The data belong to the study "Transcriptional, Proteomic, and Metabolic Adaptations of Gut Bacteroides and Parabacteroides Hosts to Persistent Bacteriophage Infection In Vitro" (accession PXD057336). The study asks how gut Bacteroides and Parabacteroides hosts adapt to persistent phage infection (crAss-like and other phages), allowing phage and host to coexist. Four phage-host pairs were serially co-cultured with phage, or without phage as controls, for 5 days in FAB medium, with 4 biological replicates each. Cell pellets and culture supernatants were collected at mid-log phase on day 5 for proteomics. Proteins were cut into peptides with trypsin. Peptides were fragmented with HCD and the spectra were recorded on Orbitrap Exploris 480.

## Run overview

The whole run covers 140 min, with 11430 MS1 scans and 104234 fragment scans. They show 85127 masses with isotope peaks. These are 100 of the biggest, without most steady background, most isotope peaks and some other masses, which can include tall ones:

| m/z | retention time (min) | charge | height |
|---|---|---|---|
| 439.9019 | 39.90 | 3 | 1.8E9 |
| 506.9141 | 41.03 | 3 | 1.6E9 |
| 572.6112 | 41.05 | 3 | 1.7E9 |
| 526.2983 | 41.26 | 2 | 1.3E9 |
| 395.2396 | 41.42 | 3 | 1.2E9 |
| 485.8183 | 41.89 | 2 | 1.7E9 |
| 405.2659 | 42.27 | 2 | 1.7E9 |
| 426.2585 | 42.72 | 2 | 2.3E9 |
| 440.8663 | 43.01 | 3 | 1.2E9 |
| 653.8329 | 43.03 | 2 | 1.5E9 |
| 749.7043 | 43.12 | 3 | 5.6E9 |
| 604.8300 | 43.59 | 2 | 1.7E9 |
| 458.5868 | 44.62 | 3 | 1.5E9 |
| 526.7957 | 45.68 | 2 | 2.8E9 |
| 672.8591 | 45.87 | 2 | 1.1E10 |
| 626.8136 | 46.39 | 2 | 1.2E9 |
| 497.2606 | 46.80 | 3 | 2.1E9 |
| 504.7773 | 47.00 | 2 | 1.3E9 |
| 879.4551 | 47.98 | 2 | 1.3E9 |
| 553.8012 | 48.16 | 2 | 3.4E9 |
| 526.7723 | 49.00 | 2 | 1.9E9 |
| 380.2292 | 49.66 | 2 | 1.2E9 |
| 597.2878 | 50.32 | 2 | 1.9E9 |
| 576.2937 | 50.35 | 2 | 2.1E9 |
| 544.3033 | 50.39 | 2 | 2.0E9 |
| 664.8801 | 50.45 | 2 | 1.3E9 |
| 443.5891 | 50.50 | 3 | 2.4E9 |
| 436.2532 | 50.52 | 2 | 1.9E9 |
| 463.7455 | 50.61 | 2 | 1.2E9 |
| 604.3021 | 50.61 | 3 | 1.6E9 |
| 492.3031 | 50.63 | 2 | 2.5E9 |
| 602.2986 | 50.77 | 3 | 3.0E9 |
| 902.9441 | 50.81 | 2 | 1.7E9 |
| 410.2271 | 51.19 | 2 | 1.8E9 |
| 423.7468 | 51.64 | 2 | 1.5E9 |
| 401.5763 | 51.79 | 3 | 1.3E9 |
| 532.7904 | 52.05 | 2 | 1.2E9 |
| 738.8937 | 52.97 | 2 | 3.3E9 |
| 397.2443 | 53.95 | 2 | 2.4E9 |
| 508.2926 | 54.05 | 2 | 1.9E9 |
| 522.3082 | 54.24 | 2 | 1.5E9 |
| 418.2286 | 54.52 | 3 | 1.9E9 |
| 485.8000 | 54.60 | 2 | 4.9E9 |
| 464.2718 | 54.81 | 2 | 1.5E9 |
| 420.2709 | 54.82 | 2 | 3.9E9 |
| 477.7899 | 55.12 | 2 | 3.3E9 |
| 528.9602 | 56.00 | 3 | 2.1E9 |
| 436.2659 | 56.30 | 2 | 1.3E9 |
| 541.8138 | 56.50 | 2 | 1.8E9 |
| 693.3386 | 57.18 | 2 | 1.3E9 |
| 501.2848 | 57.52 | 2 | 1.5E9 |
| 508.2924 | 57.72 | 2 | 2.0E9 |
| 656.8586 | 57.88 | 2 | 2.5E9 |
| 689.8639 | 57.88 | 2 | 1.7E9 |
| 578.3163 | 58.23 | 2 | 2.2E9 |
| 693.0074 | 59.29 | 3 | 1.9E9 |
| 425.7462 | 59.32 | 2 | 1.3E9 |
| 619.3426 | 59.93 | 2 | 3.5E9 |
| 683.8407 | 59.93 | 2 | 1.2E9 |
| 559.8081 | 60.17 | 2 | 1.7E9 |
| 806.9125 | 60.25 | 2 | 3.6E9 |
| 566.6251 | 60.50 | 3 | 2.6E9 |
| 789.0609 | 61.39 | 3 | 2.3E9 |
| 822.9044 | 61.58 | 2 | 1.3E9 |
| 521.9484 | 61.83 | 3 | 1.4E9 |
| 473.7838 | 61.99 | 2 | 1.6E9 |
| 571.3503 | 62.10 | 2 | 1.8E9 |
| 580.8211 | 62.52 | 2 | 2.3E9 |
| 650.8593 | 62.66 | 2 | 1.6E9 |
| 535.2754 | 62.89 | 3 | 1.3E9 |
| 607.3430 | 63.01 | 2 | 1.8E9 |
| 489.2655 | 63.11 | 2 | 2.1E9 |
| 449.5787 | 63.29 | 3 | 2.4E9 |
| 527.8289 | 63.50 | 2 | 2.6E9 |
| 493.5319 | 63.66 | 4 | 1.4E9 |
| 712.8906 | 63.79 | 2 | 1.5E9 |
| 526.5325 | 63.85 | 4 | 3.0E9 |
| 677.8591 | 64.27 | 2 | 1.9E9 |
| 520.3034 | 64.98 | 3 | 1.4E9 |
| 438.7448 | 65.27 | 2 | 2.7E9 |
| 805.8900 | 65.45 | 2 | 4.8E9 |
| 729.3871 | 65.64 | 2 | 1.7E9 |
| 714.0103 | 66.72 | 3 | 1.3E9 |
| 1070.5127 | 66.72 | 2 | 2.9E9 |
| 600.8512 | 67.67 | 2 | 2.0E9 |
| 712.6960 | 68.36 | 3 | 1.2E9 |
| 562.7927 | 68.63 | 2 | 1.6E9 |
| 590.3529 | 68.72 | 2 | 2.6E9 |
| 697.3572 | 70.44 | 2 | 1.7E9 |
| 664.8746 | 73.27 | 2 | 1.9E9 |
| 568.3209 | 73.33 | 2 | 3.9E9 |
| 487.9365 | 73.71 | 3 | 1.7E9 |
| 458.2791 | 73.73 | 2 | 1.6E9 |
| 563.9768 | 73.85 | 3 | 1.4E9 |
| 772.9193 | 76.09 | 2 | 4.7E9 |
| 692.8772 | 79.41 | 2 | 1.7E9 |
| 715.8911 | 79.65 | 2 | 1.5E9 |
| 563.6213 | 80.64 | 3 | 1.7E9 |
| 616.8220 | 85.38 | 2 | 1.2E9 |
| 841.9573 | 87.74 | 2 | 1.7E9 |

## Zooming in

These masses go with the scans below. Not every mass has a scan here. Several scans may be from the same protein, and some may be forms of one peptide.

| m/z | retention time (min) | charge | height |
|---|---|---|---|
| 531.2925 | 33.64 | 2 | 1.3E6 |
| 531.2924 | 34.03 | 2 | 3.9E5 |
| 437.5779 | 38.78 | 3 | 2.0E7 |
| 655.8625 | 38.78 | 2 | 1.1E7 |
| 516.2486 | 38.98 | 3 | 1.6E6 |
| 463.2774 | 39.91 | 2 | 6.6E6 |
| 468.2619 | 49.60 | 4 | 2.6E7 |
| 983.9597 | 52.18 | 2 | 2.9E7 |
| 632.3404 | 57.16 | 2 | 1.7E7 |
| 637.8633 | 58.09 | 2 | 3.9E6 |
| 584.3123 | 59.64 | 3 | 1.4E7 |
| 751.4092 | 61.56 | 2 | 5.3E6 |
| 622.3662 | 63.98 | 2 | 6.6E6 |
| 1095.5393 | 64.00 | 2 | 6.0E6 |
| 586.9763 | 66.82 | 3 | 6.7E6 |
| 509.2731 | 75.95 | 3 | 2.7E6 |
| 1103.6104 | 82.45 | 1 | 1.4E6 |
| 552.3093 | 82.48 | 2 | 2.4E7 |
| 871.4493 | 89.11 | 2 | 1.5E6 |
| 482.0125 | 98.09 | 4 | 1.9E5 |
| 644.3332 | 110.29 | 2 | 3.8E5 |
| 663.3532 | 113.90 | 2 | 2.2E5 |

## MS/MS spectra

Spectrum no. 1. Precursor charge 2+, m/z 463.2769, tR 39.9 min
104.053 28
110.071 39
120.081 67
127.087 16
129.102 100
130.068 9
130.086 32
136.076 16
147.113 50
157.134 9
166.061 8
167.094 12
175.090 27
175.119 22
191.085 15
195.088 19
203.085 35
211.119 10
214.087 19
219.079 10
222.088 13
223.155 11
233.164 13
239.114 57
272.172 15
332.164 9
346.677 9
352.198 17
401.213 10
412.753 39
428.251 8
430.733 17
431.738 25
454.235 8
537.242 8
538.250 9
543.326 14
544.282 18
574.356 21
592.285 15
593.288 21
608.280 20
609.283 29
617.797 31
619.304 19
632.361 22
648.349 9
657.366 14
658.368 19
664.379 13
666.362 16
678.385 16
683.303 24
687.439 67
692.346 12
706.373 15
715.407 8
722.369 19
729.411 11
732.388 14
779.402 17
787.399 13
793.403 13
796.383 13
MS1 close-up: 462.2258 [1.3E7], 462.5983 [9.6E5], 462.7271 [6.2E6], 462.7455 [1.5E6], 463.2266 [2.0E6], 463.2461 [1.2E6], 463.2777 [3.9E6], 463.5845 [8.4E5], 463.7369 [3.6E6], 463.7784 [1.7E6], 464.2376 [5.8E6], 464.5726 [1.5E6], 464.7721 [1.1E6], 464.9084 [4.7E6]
Identified fragments: 147.113 (y1+ +K), 574.356 (y5+), 687.439 (y6+ +L), 412.753 (y7++ +H), 239.114 (b2+ +TH), 352.198 (b3+ +L), 666.362 (b6+ +INS), 129.102 (y1-H2O+), 130.086 (y1-NH3+), 648.349 (b6-H2O+), 211.119 (a2+), 428.251 (internal LINS), 110.071 (imm. H)
Sequence: THLINSIK
Estimated confidence: 99%
Competing matches: nothing close
From: Bifunctional (P)ppGpp synthetase/guanosine-3',5'-bis(Diphosphate) 3'-pyrophosphohydrolase (DWX27_09140, A0A412P9Q3, Bacteroides intestinalis)

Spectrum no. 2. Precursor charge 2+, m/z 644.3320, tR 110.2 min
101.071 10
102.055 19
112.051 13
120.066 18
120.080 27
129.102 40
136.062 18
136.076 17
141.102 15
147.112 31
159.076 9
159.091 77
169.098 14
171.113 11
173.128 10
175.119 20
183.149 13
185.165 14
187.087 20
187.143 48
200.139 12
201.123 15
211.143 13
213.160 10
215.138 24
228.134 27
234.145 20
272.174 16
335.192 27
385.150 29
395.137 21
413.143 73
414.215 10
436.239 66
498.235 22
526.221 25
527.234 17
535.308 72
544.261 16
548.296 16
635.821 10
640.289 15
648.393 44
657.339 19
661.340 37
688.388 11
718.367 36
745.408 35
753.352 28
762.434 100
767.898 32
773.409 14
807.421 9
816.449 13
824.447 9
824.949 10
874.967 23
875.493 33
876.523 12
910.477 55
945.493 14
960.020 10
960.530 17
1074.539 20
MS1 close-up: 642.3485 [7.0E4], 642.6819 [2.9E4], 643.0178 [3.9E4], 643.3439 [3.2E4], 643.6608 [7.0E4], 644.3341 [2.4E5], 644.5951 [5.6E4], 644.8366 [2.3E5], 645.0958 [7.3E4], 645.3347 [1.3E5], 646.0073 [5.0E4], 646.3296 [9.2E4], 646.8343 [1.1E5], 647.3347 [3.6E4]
Identified fragments: 147.112 (y1+ +K), 234.145 (y2+ +S), 335.192 (y3+ +T), 436.239 (y4+ +T), 535.308 (y5+ +V), 648.393 (y6+ +I), 762.434 (y7+ +N), 413.143 (b3+ +[Gln->pyro-Glu]-QDW), 753.352 (b6+ +LNI), 129.102 (y1-H2O+), 745.408 (y7-NH3+), 395.137 (b3-H2O+), 385.150 (a3+), 635.821 (parent-NH3++), 173.128 (internal VT-CO), 185.165 (internal IV-CO), 200.139 (internal LN-CO), 201.123 (internal VT), 213.160 (internal IV), 228.134 (internal LN), 414.215 (internal WLN), 101.071 (imm. Q), 159.091 (imm. W)
Sequence: [Gln->pyro-Glu]-QDWLNIVTTSK
Estimated confidence: 99%
Competing matches: nothing close
From: Bifunctional (P)ppGpp synthetase/guanosine-3',5'-bis(Diphosphate) 3'-pyrophosphohydrolase (DWX27_09140, A0A412P9Q3, Bacteroides intestinalis)

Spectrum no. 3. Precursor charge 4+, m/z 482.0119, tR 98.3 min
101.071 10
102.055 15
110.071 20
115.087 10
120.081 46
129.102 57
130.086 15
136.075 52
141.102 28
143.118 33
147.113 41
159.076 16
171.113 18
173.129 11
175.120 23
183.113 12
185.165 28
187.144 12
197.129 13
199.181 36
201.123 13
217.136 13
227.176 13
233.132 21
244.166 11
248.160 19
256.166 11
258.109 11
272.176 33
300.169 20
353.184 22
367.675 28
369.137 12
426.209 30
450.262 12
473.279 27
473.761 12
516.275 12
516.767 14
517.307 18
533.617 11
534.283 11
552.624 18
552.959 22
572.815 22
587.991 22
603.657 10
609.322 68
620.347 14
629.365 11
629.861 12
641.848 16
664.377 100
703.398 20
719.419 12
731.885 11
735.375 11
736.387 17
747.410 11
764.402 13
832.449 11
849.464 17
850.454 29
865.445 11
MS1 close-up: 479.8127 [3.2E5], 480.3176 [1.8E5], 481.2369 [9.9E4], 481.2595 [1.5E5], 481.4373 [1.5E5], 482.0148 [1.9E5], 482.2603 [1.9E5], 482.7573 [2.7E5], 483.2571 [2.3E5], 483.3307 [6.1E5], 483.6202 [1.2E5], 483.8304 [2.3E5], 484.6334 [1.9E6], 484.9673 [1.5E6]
Identified fragments: none made
Sequence: unassigned

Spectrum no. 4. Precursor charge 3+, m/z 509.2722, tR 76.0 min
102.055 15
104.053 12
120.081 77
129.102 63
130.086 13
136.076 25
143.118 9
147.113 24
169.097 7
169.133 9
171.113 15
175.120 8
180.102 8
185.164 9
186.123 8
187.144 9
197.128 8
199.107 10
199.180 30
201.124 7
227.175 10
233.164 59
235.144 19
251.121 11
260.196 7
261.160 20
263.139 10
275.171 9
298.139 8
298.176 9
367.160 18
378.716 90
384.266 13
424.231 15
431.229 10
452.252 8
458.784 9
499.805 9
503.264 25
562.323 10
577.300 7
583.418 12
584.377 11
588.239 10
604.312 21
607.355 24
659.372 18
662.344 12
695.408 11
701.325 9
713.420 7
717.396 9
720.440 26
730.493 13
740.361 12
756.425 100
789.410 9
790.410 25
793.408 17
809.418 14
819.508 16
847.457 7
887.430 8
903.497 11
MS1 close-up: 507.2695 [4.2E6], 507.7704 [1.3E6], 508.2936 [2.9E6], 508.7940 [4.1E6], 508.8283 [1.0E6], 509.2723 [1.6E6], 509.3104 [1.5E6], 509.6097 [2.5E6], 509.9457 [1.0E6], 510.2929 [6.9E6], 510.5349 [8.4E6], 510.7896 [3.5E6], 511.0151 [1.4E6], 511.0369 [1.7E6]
Identified fragments: 147.113 (y1+ +K), 275.171 (y2+ +Q), 503.264 (y4+ +PM), 604.312 (y5+ +T), 717.396 (y6+ +I), 662.344 (b6+), 809.418 (b7+ +F), 129.102 (y1-H2O+), 130.086 (y1-NH3+), 104.053 (imm. M), 120.081 (imm. F), 136.076 (imm. Y)
Sequence: DKYIAAFITPMQK
Estimated confidence: 99%
Competing matches: nothing close
From: Bifunctional (P)ppGpp synthetase/guanosine-3',5'-bis(Diphosphate) 3'-pyrophosphohydrolase (DWX27_09140, A0A412P9Q3, Bacteroides intestinalis)

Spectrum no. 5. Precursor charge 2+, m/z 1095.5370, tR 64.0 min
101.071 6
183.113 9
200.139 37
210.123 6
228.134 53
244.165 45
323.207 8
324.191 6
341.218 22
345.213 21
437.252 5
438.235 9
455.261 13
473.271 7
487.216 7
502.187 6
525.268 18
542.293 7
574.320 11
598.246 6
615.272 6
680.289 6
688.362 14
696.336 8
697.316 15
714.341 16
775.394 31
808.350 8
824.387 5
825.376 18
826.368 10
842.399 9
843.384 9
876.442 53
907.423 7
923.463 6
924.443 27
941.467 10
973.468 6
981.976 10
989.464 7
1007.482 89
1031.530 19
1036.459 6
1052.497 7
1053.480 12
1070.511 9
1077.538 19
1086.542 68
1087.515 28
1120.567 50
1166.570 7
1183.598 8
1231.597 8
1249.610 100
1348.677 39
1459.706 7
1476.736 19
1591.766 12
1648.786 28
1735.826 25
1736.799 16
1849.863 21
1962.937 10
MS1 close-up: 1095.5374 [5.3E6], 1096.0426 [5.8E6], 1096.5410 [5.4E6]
Identified fragments: 244.165 (y2+ +PK), 345.213 (y3+ +T), 473.271 (y4+ +Q), 574.320 (y5+ +T), 688.362 (y6+ +N), 775.394 (y7+ +S), 876.442 (y8+ +T), 1007.482 (y9+ +M), 1120.567 (y10+ +I), 1249.610 (y11+ +E), 1348.677 (y12+ +V), 1476.736 (y13+ +Q), 1591.766 (y14+ +D), 1648.786 (y15+ +G), 1735.826 (y16+ +S), 1849.863 (y17+ +N), 1962.937 (y18+ +L), 981.976 (y18++), 228.134 (b2+ +QV), 341.218 (b3+ +L), 455.261 (b4+ +N), 542.293 (b5+ +S), 714.341 (b7+ +GD), 842.399 (b8+ +Q), 941.467 (b9+ +V), 1070.511 (b10+ +E), 1183.598 (b11+ +I), 989.464 (y9-H2O+), 1231.597 (y11-H2O+), 1459.706 (y13-NH3+), 973.468 (y18-NH3++), 210.123 (b2-H2O+), 323.207 (b3-H2O+), 324.191 (b3-NH3+), 437.252 (b4-H2O+), 438.235 (b4-NH3+), 525.268 (b5-NH3+), 696.336 (b7-H2O+), 697.316 (b7-NH3+), 824.387 (b8-H2O+), 825.376 (b8-NH3+), 923.463 (b9-H2O+), 924.443 (b9-NH3+), 1052.497 (b10-H2O+), 1053.480 (b10-NH3+), 1166.570 (b11-NH3+), 101.071 (a1+), 200.139 (a2+), 1086.542 (parent-H2O++)
Sequence: QVLNSGDQVEIMTSNTQTPK
Estimated confidence: 99%
Competing matches: nothing close
From: Bifunctional (P)ppGpp synthetase/guanosine-3',5'-bis(Diphosphate) 3'-pyrophosphohydrolase (DWX27_09140, A0A412P9Q3, Bacteroides intestinalis)

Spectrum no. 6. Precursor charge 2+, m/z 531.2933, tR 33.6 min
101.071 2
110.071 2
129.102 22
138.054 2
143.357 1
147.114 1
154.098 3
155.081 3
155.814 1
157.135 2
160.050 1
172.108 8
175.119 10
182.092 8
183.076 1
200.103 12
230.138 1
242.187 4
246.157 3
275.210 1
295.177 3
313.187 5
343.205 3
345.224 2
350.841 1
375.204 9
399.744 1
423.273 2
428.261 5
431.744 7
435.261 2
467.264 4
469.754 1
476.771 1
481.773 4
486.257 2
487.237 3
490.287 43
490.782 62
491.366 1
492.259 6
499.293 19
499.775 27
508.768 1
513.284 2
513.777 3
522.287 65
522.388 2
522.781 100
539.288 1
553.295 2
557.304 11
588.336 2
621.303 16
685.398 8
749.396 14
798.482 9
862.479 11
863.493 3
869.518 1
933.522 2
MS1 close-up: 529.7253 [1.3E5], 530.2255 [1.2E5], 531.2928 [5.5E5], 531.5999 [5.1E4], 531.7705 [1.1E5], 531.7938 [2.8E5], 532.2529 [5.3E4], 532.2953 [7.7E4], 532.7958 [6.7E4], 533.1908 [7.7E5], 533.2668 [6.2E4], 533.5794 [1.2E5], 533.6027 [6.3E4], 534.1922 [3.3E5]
Identified fragments: 175.119 (y1+ +R), 246.157 (y2+ +A), 345.224 (y3+ +V), 492.259 (y4+ +M[Oxidation]), 621.303 (y5+ +E), 749.396 (y6+ +K), 375.204 (y6++), 862.479 (y7+ +L), 431.744 (y7++), 933.522 (y8+ +A), 467.264 (y8++), 200.103 (b2+ +QA), 313.187 (b3+ +L), 428.261 (y4-CH4SO+), 557.304 (y5-CH4SO+), 685.398 (y6-CH4SO+), 343.205 (y6-CH4SO++), 798.482 (y7-CH4SO+), 399.744 (y7-CH4SO++), 869.518 (y8-CH4SO+), 435.261 (y8-CH4SO++), 182.092 (b2-H2O+), 183.076 (b2-NH3+), 295.177 (b3-H2O+), 423.273 (b4-H2O+), 553.295 (b5-NH3+), 101.071 (a1+), 172.108 (a2+), 499.293 (parent-CH4SO++), 522.287 (parent-H2O++), 522.781 (parent-NH3++), 242.187 (internal LK)
Sequence: QALKEM[Oxidation]VAR
Estimated confidence: 99%
Competing matches: nothing close
From: Bifunctional (P)ppGpp synthetase/guanosine-3',5'-bis(Diphosphate) 3'-pyrophosphohydrolase (DWX27_09140, A0A412P9Q3, Bacteroides intestinalis)

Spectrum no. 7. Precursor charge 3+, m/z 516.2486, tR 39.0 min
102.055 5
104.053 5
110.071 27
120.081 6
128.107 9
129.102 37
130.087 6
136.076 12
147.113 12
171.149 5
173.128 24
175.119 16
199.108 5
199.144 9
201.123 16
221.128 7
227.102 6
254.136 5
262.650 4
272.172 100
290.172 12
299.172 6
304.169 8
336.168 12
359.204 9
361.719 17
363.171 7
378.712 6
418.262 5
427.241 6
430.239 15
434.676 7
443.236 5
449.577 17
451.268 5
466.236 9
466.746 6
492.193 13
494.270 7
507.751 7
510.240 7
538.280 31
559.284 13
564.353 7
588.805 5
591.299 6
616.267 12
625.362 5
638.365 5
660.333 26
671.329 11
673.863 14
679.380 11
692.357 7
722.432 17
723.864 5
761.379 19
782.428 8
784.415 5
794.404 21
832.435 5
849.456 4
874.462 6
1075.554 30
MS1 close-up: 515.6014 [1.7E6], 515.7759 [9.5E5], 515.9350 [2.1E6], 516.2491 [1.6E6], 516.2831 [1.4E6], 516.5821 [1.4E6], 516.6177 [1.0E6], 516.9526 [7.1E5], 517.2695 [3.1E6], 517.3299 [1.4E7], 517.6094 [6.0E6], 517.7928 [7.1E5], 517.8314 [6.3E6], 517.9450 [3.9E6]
Identified fragments: 175.119 (y1+ +R), 451.268 (y3+ +IY), 564.353 (y4+ +I), 679.380 (y5+ +D), 794.404 (y6+ +D), 466.236 (y7++ +H), 616.267 (b5+), 434.676 (b7++ +HD), 492.193 (b8++ +D), 507.751 (y8-H2O++), 510.240 (parent-H2O+++), 102.055 (imm. E), 110.071 (imm. H), 136.076 (imm. Y)
Sequence: RENDTHDDIIYR
Estimated confidence: 99%
Competing matches: nothing close
From: Bifunctional (P)ppGpp synthetase/guanosine-3',5'-bis(Diphosphate) 3'-pyrophosphohydrolase (DWX27_09140, A0A412P9Q3, Bacteroides intestinalis)
Probable co-eluting peptide: VGRNPM[Oxidation]ITTEAPSR (3+), giving 359.204 (y3+), 427.241 (b4+), 430.239 (y4+), 559.284 (y5+), 660.333 (y6+), 671.329 (b6+), 761.379 (y7+), 784.415 (b7+), 874.462 (y8+)

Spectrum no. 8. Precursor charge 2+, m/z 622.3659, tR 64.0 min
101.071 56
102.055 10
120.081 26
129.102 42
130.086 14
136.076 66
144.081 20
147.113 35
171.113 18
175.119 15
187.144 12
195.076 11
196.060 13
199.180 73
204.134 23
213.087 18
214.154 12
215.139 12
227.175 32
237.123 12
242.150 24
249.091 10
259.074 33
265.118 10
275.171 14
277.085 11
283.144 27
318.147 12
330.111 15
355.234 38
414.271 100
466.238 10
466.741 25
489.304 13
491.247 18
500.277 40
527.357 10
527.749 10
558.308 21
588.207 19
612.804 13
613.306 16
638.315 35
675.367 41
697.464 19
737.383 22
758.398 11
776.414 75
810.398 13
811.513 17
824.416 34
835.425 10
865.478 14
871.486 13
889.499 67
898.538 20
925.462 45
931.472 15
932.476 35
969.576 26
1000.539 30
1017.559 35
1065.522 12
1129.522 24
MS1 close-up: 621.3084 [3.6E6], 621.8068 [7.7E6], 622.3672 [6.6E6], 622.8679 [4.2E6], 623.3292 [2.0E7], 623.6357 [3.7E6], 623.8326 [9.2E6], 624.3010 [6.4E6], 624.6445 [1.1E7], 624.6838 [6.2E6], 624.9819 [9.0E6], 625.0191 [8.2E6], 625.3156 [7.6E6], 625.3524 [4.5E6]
Identified fragments: 147.113 (y1+ +K), 275.171 (y2+ +Q), 489.304 (y4+ +TL), 675.367 (y6+ +GE), 776.414 (y7+ +T), 889.499 (y8+ +L), 1017.559 (y9+ +Q), 227.175 (b2+ +LL), 355.234 (b3+ +Q), 129.102 (y1-H2O+), 130.086 (y1-NH3+), 758.398 (y7-H2O+), 871.486 (y8-H2O+), 1000.539 (y9-NH3+), 500.277 (y9-H2O++), 199.180 (a2+), 101.071 (imm. Q), 102.055 (imm. E)
Sequence: LLQLTGETLQK
Estimated confidence: 99%
Competing matches: nothing close
From: Bifunctional (P)ppGpp synthetase/guanosine-3',5'-bis(Diphosphate) 3'-pyrophosphohydrolase (DWX27_09140, A0A412P9Q3, Bacteroides intestinalis)
Probable co-eluting peptide: IGM[Oxidation]TSVFSAEGK (2+), giving 171.113 (b2+), 204.134 (y2+), 318.147 (b3+), 491.247 (y5+), 638.315 (y6+), 737.383 (y7+), 824.416 (y8+), 925.462 (y9+), 1129.522 (y11+)

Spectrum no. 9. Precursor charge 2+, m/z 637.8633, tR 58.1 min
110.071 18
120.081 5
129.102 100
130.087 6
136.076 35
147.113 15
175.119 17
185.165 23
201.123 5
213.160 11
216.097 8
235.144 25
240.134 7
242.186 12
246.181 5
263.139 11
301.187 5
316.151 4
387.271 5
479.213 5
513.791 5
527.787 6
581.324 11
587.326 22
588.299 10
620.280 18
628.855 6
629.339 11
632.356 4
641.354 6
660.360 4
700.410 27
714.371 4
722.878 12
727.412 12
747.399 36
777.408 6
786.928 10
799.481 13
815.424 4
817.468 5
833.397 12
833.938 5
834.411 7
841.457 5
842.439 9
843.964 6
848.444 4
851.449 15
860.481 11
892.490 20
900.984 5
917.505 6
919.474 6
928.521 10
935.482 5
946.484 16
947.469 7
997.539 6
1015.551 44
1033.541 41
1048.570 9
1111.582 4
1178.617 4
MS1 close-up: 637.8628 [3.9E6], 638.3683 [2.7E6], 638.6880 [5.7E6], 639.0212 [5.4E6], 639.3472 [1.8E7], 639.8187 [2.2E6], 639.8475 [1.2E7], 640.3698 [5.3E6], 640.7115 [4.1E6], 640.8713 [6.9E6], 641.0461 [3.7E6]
Identified fragments: 147.113 (y1+ +K), 817.468 (y7+), 1033.541 (y9+ +SE), 581.324 (y10++ +K), 242.186 (b2+ +LK), 815.424 (b7+), 129.102 (y1-H2O+), 130.087 (y1-NH3+), 1111.582 (b10-NH3+), 628.855 (parent-H2O++)
Sequence: LKSELEDLSLK
Estimated confidence: 90%
Competing matches: nothing close
From: Bifunctional (P)ppGpp synthetase/guanosine-3',5'-bis(Diphosphate) 3'-pyrophosphohydrolase (DWX27_09140, A0A412P9Q3, Bacteroides intestinalis)

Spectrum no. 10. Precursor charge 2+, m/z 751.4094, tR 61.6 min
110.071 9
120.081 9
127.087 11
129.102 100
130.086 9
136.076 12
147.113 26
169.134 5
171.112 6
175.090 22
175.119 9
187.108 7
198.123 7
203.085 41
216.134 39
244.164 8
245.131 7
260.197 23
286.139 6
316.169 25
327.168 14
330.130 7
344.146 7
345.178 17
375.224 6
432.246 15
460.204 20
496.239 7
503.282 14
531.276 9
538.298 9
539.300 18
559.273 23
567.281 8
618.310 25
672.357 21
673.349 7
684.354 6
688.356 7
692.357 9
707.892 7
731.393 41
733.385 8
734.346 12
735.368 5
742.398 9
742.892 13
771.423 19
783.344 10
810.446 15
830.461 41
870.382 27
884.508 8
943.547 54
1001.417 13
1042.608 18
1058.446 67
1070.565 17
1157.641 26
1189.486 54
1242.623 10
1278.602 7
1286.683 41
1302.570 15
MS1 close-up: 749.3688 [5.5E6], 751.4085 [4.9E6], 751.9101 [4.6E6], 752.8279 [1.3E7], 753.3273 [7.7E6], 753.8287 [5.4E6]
Identified fragments: 147.113 (y1+ +K), 260.197 (y2+ +L), 375.224 (y3+ +D), 503.282 (y4+ +Q), 618.310 (y5+ +D), 731.393 (y6+ +I), 830.461 (y7+ +V), 943.547 (y8+ +L), 1042.608 (y9+ +V), 1157.641 (y10+ +D), 1286.683 (y11+ +E), 707.892 (y12++ +K), 216.134 (b2+ +SK), 345.178 (b3+ +E), 460.204 (b4+ +D), 559.273 (b5+ +V), 672.357 (b6+ +L), 771.423 (b7+ +V), 884.508 (b8+ +I), 1242.623 (b11+ +DQD), 129.102 (y1-H2O+), 130.086 (y1-NH3+), 198.123 (b2-H2O+), 327.168 (b3-H2O+), 531.276 (a5+), 742.398 (parent-H2O++), 742.892 (parent-NH3++), 344.146 (internal EDV)
Sequence: SKEDVLVIDQDLK
Estimated confidence: 99%
Competing matches: nothing close
From: Bifunctional (P)ppGpp synthetase/guanosine-3',5'-bis(Diphosphate) 3'-pyrophosphohydrolase (DWX27_09140, A0A412P9Q3, Bacteroides intestinalis)

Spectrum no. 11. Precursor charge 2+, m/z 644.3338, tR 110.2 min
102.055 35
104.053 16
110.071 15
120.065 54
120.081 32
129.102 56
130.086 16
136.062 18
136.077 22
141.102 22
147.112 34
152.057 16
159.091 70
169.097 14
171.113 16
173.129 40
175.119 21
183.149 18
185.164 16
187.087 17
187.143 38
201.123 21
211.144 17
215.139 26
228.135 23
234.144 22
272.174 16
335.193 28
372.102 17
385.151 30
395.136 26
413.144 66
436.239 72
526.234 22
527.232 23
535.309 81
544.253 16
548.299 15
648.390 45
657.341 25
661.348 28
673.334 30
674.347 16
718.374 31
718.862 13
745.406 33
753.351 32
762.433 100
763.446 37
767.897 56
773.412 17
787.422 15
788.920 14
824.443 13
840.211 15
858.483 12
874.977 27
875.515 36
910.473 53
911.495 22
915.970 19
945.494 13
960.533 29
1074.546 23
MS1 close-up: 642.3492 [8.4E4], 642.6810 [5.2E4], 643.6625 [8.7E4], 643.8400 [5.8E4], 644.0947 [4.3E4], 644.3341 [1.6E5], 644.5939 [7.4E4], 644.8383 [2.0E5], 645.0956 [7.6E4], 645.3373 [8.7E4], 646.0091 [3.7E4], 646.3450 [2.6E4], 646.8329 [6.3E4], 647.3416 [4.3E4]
Same precursor as scan 2 and at about the same time. Shared peaks include that scan's b6+, y1+, y2+, y3+, y4+, y5+, y6+ and y7+.
Identified fragments: 147.112 (y1+ +K), 234.144 (y2+ +S), 335.193 (y3+ +T), 436.239 (y4+ +T), 535.309 (y5+ +V), 648.390 (y6+ +I), 762.433 (y7+ +N), 875.515 (y8+ +L), 413.144 (b3+ +[Gln->pyro-Glu]-QDW), 526.234 (b4+ +L), 753.351 (b6+ +NI), 129.102 (y1-H2O+), 130.086 (y1-NH3+), 745.406 (y7-NH3+), 858.483 (y8-NH3+), 395.136 (b3-H2O+), 385.151 (a3+), 159.091 (imm. W)
Sequence: [Gln->pyro-Glu]-QDWLNIVTTSK
Estimated confidence: 99%
Competing matches: nothing close
From: Bifunctional (P)ppGpp synthetase/guanosine-3',5'-bis(Diphosphate) 3'-pyrophosphohydrolase (DWX27_09140, A0A412P9Q3, Bacteroides intestinalis)

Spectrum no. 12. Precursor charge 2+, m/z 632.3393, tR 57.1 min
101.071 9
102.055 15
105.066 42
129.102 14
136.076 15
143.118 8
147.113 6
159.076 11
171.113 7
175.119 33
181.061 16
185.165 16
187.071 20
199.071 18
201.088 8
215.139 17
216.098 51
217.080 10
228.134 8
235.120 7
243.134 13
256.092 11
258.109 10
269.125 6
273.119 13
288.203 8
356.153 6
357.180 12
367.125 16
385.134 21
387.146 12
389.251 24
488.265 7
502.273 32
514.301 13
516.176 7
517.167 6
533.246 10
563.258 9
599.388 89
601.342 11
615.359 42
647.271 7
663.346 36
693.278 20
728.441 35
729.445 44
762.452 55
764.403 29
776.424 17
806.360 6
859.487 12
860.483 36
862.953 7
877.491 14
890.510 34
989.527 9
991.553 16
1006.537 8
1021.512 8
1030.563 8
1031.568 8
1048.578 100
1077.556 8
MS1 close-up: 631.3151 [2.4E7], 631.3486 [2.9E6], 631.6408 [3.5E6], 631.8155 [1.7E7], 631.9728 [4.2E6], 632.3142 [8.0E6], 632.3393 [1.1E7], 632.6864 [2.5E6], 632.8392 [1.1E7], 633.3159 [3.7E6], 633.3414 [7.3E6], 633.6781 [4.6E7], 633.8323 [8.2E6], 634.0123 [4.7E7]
Identified fragments: 175.119 (y1+ +R), 288.203 (y2+ +L), 389.251 (y3+ +T), 599.388 (y5+ +PI), 762.452 (y6+ +Y), 890.510 (y7+ +Q), 991.553 (y8+ +T), 1048.578 (y9+ +G), 216.098 (b2+ +SQ), 273.119 (b3+ +G), 1030.563 (y9-H2O+), 199.071 (b2-NH3+), 256.092 (b3-NH3+), 356.153 (b4-H2O+), 159.076 (internal GT), 215.139 (internal IT), 101.071 (imm. Q), 136.076 (imm. Y), 1031.568 (y9-H2O+ iso1)
Sequence: SQGTQYPITLR
Estimated confidence: 99%
Competing matches: nothing close
From: Bifunctional (P)ppGpp synthetase/guanosine-3',5'-bis(Diphosphate) 3'-pyrophosphohydrolase (DWX27_09140, A0A412P9Q3, Bacteroides intestinalis)
Probable co-eluting peptide: EGSEMLINNVR (2+), giving 187.071 (b2+), 502.273 (y4+), 615.359 (y5+), 647.271 (b6+), 728.441 (y6+), 859.487 (y7+)

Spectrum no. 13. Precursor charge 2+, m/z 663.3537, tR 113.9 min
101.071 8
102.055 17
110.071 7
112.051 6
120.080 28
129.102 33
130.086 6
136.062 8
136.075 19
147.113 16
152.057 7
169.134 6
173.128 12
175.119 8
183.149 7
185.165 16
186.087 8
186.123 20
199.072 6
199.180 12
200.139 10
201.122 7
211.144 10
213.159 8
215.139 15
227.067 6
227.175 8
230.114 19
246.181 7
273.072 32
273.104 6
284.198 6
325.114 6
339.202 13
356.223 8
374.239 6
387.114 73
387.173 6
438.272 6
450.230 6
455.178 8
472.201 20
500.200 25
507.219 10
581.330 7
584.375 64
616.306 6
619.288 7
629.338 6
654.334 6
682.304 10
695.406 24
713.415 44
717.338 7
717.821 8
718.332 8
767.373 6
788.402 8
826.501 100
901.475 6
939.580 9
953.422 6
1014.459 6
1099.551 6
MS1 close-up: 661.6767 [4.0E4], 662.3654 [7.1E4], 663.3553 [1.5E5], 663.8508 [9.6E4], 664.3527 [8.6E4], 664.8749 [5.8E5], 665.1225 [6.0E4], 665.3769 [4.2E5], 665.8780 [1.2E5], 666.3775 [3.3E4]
Identified fragments: none made
Sequence: none found

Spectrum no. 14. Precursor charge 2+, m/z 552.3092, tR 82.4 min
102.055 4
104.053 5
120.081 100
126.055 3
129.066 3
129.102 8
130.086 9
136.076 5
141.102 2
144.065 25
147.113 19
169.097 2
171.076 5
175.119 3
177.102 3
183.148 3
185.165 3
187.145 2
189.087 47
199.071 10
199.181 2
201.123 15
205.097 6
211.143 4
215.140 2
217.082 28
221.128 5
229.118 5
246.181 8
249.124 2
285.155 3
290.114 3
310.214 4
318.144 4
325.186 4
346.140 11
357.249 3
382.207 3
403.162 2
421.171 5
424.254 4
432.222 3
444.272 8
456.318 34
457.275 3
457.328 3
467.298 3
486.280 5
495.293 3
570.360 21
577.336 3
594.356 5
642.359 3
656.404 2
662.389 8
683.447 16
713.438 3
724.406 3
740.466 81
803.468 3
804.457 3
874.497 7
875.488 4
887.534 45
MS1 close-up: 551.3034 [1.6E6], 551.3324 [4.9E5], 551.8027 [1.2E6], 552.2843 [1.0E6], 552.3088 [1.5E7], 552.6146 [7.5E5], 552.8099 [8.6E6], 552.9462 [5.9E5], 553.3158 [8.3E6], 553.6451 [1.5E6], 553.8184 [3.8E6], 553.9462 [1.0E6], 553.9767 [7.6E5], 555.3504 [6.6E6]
Identified fragments: 147.113 (y1+ +K), 246.181 (y2+ +V), 456.318 (y4+ +PL), 570.360 (y5+ +N), 683.447 (y6+ +L), 740.466 (y7+ +G), 887.534 (y8+ +F), 444.272 (y8++), 217.082 (b2+ +DT), 421.171 (b4+ +FG), 129.102 (y1-H2O+), 130.086 (y1-NH3+), 486.280 (y9-NH3++), 199.071 (b2-H2O+), 346.140 (b3-H2O+), 403.162 (b4-H2O+), 189.087 (a2+), 177.102 (internal FG-CO), 183.148 (internal PL-CO), 205.097 (internal FG), 211.143 (internal PL), 221.128 (internal TF-CO), 249.124 (internal TF), 285.155 (internal GLN), 310.214 (internal PLV), 325.186 (internal LNP), 382.207 (internal GLNP), 424.254 (internal NPLV), 432.222 (internal FGLN), 120.081 (imm. F)
Sequence: DTFGLNPLVK
Estimated confidence: 99%
Competing matches: nothing close
From: Bifunctional (P)ppGpp synthetase/guanosine-3',5'-bis(Diphosphate) 3'-pyrophosphohydrolase (DWX27_09140, A0A412P9Q3, Bacteroides intestinalis)

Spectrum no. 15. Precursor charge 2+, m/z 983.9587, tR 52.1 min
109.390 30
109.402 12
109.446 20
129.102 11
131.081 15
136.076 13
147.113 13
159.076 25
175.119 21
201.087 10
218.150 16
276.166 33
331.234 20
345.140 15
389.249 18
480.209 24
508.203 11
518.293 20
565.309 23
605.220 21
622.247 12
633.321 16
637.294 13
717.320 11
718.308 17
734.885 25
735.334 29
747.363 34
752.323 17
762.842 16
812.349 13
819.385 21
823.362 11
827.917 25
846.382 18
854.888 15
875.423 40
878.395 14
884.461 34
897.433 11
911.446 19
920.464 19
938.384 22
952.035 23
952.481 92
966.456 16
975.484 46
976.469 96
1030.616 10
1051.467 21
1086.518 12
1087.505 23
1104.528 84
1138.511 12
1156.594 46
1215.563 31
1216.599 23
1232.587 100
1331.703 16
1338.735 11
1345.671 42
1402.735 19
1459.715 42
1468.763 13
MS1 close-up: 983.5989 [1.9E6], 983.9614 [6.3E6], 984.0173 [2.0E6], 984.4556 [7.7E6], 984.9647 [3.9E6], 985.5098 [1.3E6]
Identified fragments: 175.119 (y1+ +R), 276.166 (y2+ +T), 389.249 (y3+ +I), 518.293 (y4+ +E), 633.321 (y5+ +D), 747.363 (y6+ +N), 875.423 (y7+ +Q), 976.469 (y8+ +T), 1104.528 (y9+ +Q), 1232.587 (y10+ +Q), 1345.671 (y11+ +L), 1459.715 (y12+ +N), 159.076 (b2+ +SA), 345.140 (b4+ +EG), 508.203 (b5+ +Y), 622.247 (b6+ +N), 735.334 (b7+ +L), 1086.518 (y9-H2O+), 1087.505 (y9-NH3+), 1215.563 (y10-NH3+), 605.220 (b6-NH3+), 717.320 (b7-H2O+), 718.308 (b7-NH3+), 131.081 (a2+), 480.209 (a5+), 136.076 (imm. Y)
Sequence: SAEGYNLQQTQNDEITR
Estimated confidence: 99%
Competing matches: nothing close
From: Bifunctional (P)ppGpp synthetase/guanosine-3',5'-bis(Diphosphate) 3'-pyrophosphohydrolase (DWX27_09140, A0A412P9Q3, Bacteroides intestinalis)
Probable co-eluting peptide: AEIGEHDADISKEEILAK (2+), giving 147.113 (y1+), 201.087 (b2+), 218.150 (y2+), 331.234 (y3+), 637.294 (b6+), 752.323 (b7+), 823.362 (b8+), 938.384 (b9+), 1030.616 (y9+), 1051.467 (b10+), 1331.703 (y12+), 1468.763 (y13+)

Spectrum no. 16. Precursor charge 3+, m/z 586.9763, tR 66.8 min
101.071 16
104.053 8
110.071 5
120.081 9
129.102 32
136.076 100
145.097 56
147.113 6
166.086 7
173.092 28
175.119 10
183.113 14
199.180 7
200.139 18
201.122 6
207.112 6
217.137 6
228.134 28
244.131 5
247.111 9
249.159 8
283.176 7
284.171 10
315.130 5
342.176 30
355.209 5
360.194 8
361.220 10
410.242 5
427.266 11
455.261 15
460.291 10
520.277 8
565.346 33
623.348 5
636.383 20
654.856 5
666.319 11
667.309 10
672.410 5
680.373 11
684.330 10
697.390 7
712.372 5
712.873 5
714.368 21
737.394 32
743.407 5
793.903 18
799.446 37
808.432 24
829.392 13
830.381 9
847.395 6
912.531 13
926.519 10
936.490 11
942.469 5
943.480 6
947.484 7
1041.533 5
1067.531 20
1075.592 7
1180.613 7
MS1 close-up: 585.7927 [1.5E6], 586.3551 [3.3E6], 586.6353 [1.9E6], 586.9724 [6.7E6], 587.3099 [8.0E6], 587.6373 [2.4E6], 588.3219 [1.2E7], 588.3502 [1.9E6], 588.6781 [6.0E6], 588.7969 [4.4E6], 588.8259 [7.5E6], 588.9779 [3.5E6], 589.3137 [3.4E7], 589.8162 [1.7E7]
Identified fragments: 147.113 (y1+ +K), 284.171 (y2+ +H), 355.209 (y3+ +A), 565.346 (y5+ +PL), 283.176 (y5++), 636.383 (y6+ +A), 799.446 (y7+ +Y), 912.531 (y8+ +L), 1075.592 (y9+ +Y), 228.134 (b2+ +QV), 684.330 (b7+), 847.395 (b8+ +Y), 129.102 (y1-H2O+), 666.319 (b7-H2O+), 667.309 (b7-NH3+), 942.469 (b9-H2O+), 101.071 (a1+), 200.139 (a2+), 315.130 (internal ANE), 110.071 (imm. H), 136.076 (imm. Y), 943.480 (b9-H2O+ iso1)
Sequence: QVANEAAYLYAPLAHK
Estimated confidence: 99%
Competing matches: nothing close
From: Bifunctional (P)ppGpp synthetase/guanosine-3',5'-bis(Diphosphate) 3'-pyrophosphohydrolase (DWX27_09140, A0A412P9Q3, Bacteroides intestinalis)
Probable co-eluting peptide: TAYDKIMQAGGYVSVR (3+), giving 173.092 (b2+), 175.119 (y1+), 361.220 (y3+), 460.291 (y4+), 623.348 (y5+), 680.373 (y6+), 737.394 (y7+), 808.432 (y8+), 936.490 (y9+), 1067.531 (y10+), 1180.613 (y11+)

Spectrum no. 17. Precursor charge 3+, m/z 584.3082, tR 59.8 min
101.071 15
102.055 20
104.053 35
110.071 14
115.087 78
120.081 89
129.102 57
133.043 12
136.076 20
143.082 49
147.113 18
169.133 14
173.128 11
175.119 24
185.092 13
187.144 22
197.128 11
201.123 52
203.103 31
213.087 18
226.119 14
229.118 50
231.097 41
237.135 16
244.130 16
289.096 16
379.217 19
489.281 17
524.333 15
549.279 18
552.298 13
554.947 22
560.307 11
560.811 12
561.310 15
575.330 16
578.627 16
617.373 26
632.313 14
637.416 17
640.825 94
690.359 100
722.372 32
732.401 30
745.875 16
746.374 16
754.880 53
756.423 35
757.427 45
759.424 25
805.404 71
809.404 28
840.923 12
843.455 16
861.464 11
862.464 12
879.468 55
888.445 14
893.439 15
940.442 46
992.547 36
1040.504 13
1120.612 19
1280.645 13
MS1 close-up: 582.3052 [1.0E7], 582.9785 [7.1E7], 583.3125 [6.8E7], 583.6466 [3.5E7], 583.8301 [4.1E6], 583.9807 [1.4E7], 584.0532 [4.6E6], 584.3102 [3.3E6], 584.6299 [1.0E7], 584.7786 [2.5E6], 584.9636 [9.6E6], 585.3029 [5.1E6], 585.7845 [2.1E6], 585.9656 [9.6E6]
Identified fragments: 147.113 (y1+ +K), 187.144 (y3++ +LL), 575.330 (y5+ +SD), 862.464 (y8+ +GTE), 690.359 (y12++), 632.313 (b11++), 746.374 (b13++ +DL), 129.102 (y1-H2O+), 578.627 (parent-NH3+++), 102.055 (imm. E), 104.053 (imm. M)
Sequence: KRSSIWMGTESDLLK
Estimated confidence: 40%
Competing matches: nothing close
From: histidine kinase (EAJ06_06910, A0A4Q5HGZ4, Bacteroides intestinalis), if the peptide is right
Probable co-eluting peptide: AATEVC[Carbamidomethyl]QLFDKNVTR (3+), giving 143.082 (b2+), 175.119 (y1+), 244.130 (b3+), 489.281 (y4+), 617.373 (y5+), 732.401 (y6+), 879.468 (y7+), 1120.612 (y9+), 1280.645 (y10+)

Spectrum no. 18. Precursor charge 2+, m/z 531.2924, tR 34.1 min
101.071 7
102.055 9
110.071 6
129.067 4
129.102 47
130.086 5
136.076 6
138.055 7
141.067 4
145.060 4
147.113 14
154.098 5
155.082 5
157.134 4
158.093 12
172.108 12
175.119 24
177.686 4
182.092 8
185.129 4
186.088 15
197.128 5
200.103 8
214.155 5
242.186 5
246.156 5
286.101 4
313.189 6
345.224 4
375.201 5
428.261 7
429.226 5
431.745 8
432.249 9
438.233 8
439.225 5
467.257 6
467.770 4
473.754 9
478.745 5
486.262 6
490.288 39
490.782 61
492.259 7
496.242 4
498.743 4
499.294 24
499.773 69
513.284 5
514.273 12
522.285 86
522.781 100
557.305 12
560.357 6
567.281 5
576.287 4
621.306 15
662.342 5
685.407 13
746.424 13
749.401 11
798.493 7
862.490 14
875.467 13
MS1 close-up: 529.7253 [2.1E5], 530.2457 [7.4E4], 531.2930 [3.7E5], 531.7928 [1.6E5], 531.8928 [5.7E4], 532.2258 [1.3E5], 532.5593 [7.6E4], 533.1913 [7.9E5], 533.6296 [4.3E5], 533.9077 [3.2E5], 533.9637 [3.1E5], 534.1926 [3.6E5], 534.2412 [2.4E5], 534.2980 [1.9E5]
Same precursor as scan 6 and at about the same time. Shared peaks include scan 6's y3+, y4+, y5+, y6+, y6++, y7+, y7++ and y8++.
Identified fragments: 175.119 (y1+ +R), 246.156 (y2+ +A), 345.224 (y3+ +V), 492.259 (y4+ +M[Oxidation]), 621.306 (y5+ +E), 749.401 (y6+ +K), 375.201 (y6++), 862.490 (y7+ +L), 431.745 (y7++), 467.257 (y8++ +A), 200.103 (b2+ +QA), 313.189 (b3+ +L), 158.093 (y1-NH3+), 428.261 (y4-CH4SO+), 557.305 (y5-CH4SO+), 182.092 (b2-H2O+), 101.071 (a1+), 172.108 (a2+), 499.294 (parent-CH4SO++), 522.285 (parent-H2O++), 522.781 (parent-NH3++), 102.055 (imm. E), 432.249 (y7++ iso1)
Sequence: QALKEM[Oxidation]VAR
Estimated confidence: 99%
Competing matches: nothing close
From: Bifunctional (P)ppGpp synthetase/guanosine-3',5'-bis(Diphosphate) 3'-pyrophosphohydrolase (DWX27_09140, A0A412P9Q3, Bacteroides intestinalis)

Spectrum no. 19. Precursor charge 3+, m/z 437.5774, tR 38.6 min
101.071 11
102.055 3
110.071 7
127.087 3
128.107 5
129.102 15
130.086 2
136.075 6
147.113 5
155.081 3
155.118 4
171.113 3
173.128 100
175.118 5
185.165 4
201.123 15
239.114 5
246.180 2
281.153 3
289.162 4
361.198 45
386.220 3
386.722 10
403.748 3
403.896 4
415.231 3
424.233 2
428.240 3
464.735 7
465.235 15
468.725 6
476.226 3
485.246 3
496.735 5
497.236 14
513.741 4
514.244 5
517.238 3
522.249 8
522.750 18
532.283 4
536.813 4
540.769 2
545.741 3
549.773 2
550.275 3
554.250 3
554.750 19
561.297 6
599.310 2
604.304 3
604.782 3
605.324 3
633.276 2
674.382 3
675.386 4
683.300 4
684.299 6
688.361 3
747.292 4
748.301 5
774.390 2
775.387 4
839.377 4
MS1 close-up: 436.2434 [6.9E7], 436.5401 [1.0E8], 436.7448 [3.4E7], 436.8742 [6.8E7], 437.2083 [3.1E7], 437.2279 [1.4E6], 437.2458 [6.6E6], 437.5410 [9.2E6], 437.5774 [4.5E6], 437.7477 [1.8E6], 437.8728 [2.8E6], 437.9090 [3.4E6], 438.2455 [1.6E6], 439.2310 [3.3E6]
Identified fragments: 175.118 (y1+ +R), 289.162 (y2+ +N), 532.283 (y4+ +KD), 536.813 (y9++), 403.896 (y10+++ +H), 239.114 (b2+ +TH), 110.071 (imm. H)
Sequence: THLINSIKDNR
Estimated confidence: 90%
Competing matches: nothing close
From: Bifunctional (P)ppGpp synthetase/guanosine-3',5'-bis(Diphosphate) 3'-pyrophosphohydrolase (DWX27_09140, A0A412P9Q3, Bacteroides intestinalis)

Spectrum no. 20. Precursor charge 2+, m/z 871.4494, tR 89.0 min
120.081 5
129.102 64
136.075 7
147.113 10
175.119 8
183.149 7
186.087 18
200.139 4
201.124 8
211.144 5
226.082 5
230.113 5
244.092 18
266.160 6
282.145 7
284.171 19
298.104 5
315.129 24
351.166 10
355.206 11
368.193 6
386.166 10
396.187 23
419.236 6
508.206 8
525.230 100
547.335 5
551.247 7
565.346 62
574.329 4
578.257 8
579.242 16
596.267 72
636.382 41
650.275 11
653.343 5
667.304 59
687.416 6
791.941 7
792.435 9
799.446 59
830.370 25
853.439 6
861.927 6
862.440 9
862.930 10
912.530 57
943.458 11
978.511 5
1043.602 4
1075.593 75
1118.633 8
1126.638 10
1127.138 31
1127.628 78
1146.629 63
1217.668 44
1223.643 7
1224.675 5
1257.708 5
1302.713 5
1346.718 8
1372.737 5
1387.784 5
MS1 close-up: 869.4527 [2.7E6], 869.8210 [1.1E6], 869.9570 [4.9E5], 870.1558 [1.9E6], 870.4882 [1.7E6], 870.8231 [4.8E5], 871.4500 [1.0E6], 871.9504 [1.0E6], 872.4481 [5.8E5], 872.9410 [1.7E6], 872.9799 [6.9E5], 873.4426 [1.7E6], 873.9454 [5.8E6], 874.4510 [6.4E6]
Against scan 16, the neutral mass is about 17.02 Da lighter. Shared peaks include scan 16's y1+, y2+, y3+, y5+, y6+, y7+, y8+ and y9+. Moved by the same mass: scan 16's b7+ to 667.304, b8+ to 830.370.
Identified fragments: 147.113 (y1+ +K), 284.171 (y2+ +H), 355.206 (y3+ +A), 565.346 (y5+ +PL), 636.382 (y6+ +A), 799.446 (y7+ +Y), 912.530 (y8+ +L), 1075.593 (y9+ +Y), 1146.629 (y10+ +A), 1217.668 (y11+ +A), 1346.718 (y12+ +E), 282.145 (b3+ +[Gln->pyro-Glu]-QVA), 396.187 (b4+ +N), 525.230 (b5+ +E), 596.267 (b6+ +A), 667.304 (b7+ +A), 830.370 (b8+ +Y), 943.458 (b9+ +L), 129.102 (y1-H2O+), 266.160 (y2-H2O+), 508.206 (b5-NH3+), 578.257 (b6-H2O+), 579.242 (b6-NH3+), 650.275 (b7-NH3+), 368.193 (a4+), 862.440 (parent-H2O++), 862.930 (parent-NH3++), 183.149 (internal PL-CO), 186.087 (internal AN), 211.144 (internal PL), 226.082 (internal NE-H2O), 244.092 (internal NE), 315.129 (internal ANE), 386.166 (internal ANEA), 136.075 (imm. Y)
Sequence: [Gln->pyro-Glu]-QVANEAAYLYAPLAHK
Estimated confidence: 99%
Competing matches: nothing close
From: Bifunctional (P)ppGpp synthetase/guanosine-3',5'-bis(Diphosphate) 3'-pyrophosphohydrolase (DWX27_09140, A0A412P9Q3, Bacteroides intestinalis)

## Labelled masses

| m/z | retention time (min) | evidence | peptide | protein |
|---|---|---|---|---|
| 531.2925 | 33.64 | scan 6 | QALKEM[Oxidation]VAR | Bifunctional (P)ppGpp synthetase/guanosine-3',5'-bis(Diphosphate) 3'-pyrophosphohydrolase (A0A412P9Q3) |
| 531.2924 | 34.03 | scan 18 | QALKEM[Oxidation]VAR | Bifunctional (P)ppGpp synthetase/guanosine-3',5'-bis(Diphosphate) 3'-pyrophosphohydrolase (A0A412P9Q3) |
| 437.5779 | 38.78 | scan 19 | THLINSIKDNR | Bifunctional (P)ppGpp synthetase/guanosine-3',5'-bis(Diphosphate) 3'-pyrophosphohydrolase (A0A412P9Q3) |
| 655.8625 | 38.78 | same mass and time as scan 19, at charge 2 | THLINSIKDNR | Bifunctional (P)ppGpp synthetase/guanosine-3',5'-bis(Diphosphate) 3'-pyrophosphohydrolase (A0A412P9Q3) |
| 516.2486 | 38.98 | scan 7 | RENDTHDDIIYR | Bifunctional (P)ppGpp synthetase/guanosine-3',5'-bis(Diphosphate) 3'-pyrophosphohydrolase (A0A412P9Q3) |
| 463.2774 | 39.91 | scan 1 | THLINSIK | Bifunctional (P)ppGpp synthetase/guanosine-3',5'-bis(Diphosphate) 3'-pyrophosphohydrolase (A0A412P9Q3) |
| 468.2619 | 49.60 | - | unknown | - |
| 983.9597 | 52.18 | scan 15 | SAEGYNLQQTQNDEITR | Bifunctional (P)ppGpp synthetase/guanosine-3',5'-bis(Diphosphate) 3'-pyrophosphohydrolase (A0A412P9Q3) |
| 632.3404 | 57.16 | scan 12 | SQGTQYPITLR | Bifunctional (P)ppGpp synthetase/guanosine-3',5'-bis(Diphosphate) 3'-pyrophosphohydrolase (A0A412P9Q3) |
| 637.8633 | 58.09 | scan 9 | LKSELEDLSLK | Bifunctional (P)ppGpp synthetase/guanosine-3',5'-bis(Diphosphate) 3'-pyrophosphohydrolase (A0A412P9Q3) |
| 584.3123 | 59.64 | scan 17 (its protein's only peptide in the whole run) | KRSSIWMGTESDLLK (only a guess) | histidine kinase (A0A4Q5HGZ4), if the peptide is right (rests on one peptide) |
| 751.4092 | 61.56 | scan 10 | SKEDVLVIDQDLK | Bifunctional (P)ppGpp synthetase/guanosine-3',5'-bis(Diphosphate) 3'-pyrophosphohydrolase (A0A412P9Q3) |
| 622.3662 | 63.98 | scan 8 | LLQLTGETLQK | Bifunctional (P)ppGpp synthetase/guanosine-3',5'-bis(Diphosphate) 3'-pyrophosphohydrolase (A0A412P9Q3) |
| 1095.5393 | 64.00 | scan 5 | QVLNSGDQVEIMTSNTQTPK | Bifunctional (P)ppGpp synthetase/guanosine-3',5'-bis(Diphosphate) 3'-pyrophosphohydrolase (A0A412P9Q3) |
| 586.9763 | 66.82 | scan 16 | QVANEAAYLYAPLAHK | Bifunctional (P)ppGpp synthetase/guanosine-3',5'-bis(Diphosphate) 3'-pyrophosphohydrolase (A0A412P9Q3) |
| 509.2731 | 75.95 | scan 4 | DKYIAAFITPMQK | Bifunctional (P)ppGpp synthetase/guanosine-3',5'-bis(Diphosphate) 3'-pyrophosphohydrolase (A0A412P9Q3) |
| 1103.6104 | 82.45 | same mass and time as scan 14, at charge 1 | DTFGLNPLVK | Bifunctional (P)ppGpp synthetase/guanosine-3',5'-bis(Diphosphate) 3'-pyrophosphohydrolase (A0A412P9Q3) |
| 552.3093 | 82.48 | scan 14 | DTFGLNPLVK | Bifunctional (P)ppGpp synthetase/guanosine-3',5'-bis(Diphosphate) 3'-pyrophosphohydrolase (A0A412P9Q3) |
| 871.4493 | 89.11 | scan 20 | [Gln->pyro-Glu]-QVANEAAYLYAPLAHK | Bifunctional (P)ppGpp synthetase/guanosine-3',5'-bis(Diphosphate) 3'-pyrophosphohydrolase (A0A412P9Q3) |
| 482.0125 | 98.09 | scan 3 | unknown | - |
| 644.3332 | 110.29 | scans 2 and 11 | [Gln->pyro-Glu]-QDWLNIVTTSK | Bifunctional (P)ppGpp synthetase/guanosine-3',5'-bis(Diphosphate) 3'-pyrophosphohydrolase (A0A412P9Q3) |
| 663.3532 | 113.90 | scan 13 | unknown | - |

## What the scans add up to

- Scans 1, 2, 4, 5, 6, 7, 8, 9, 10, 11, 12, 14, 15, 16, 18, 19 and 20: 14 peptides of Bifunctional (P)ppGpp synthetase/guanosine-3',5'-bis(Diphosphate) 3'-pyrophosphohydrolase (DWX27_09140, A0A412P9Q3, Bacteroides intestinalis). These scans cover residues 22-32, 40-50, 54-63, 173-188, 194-204, 226-238, 452-482, 489-497, 561-602 and 660-670 of its 740 residues.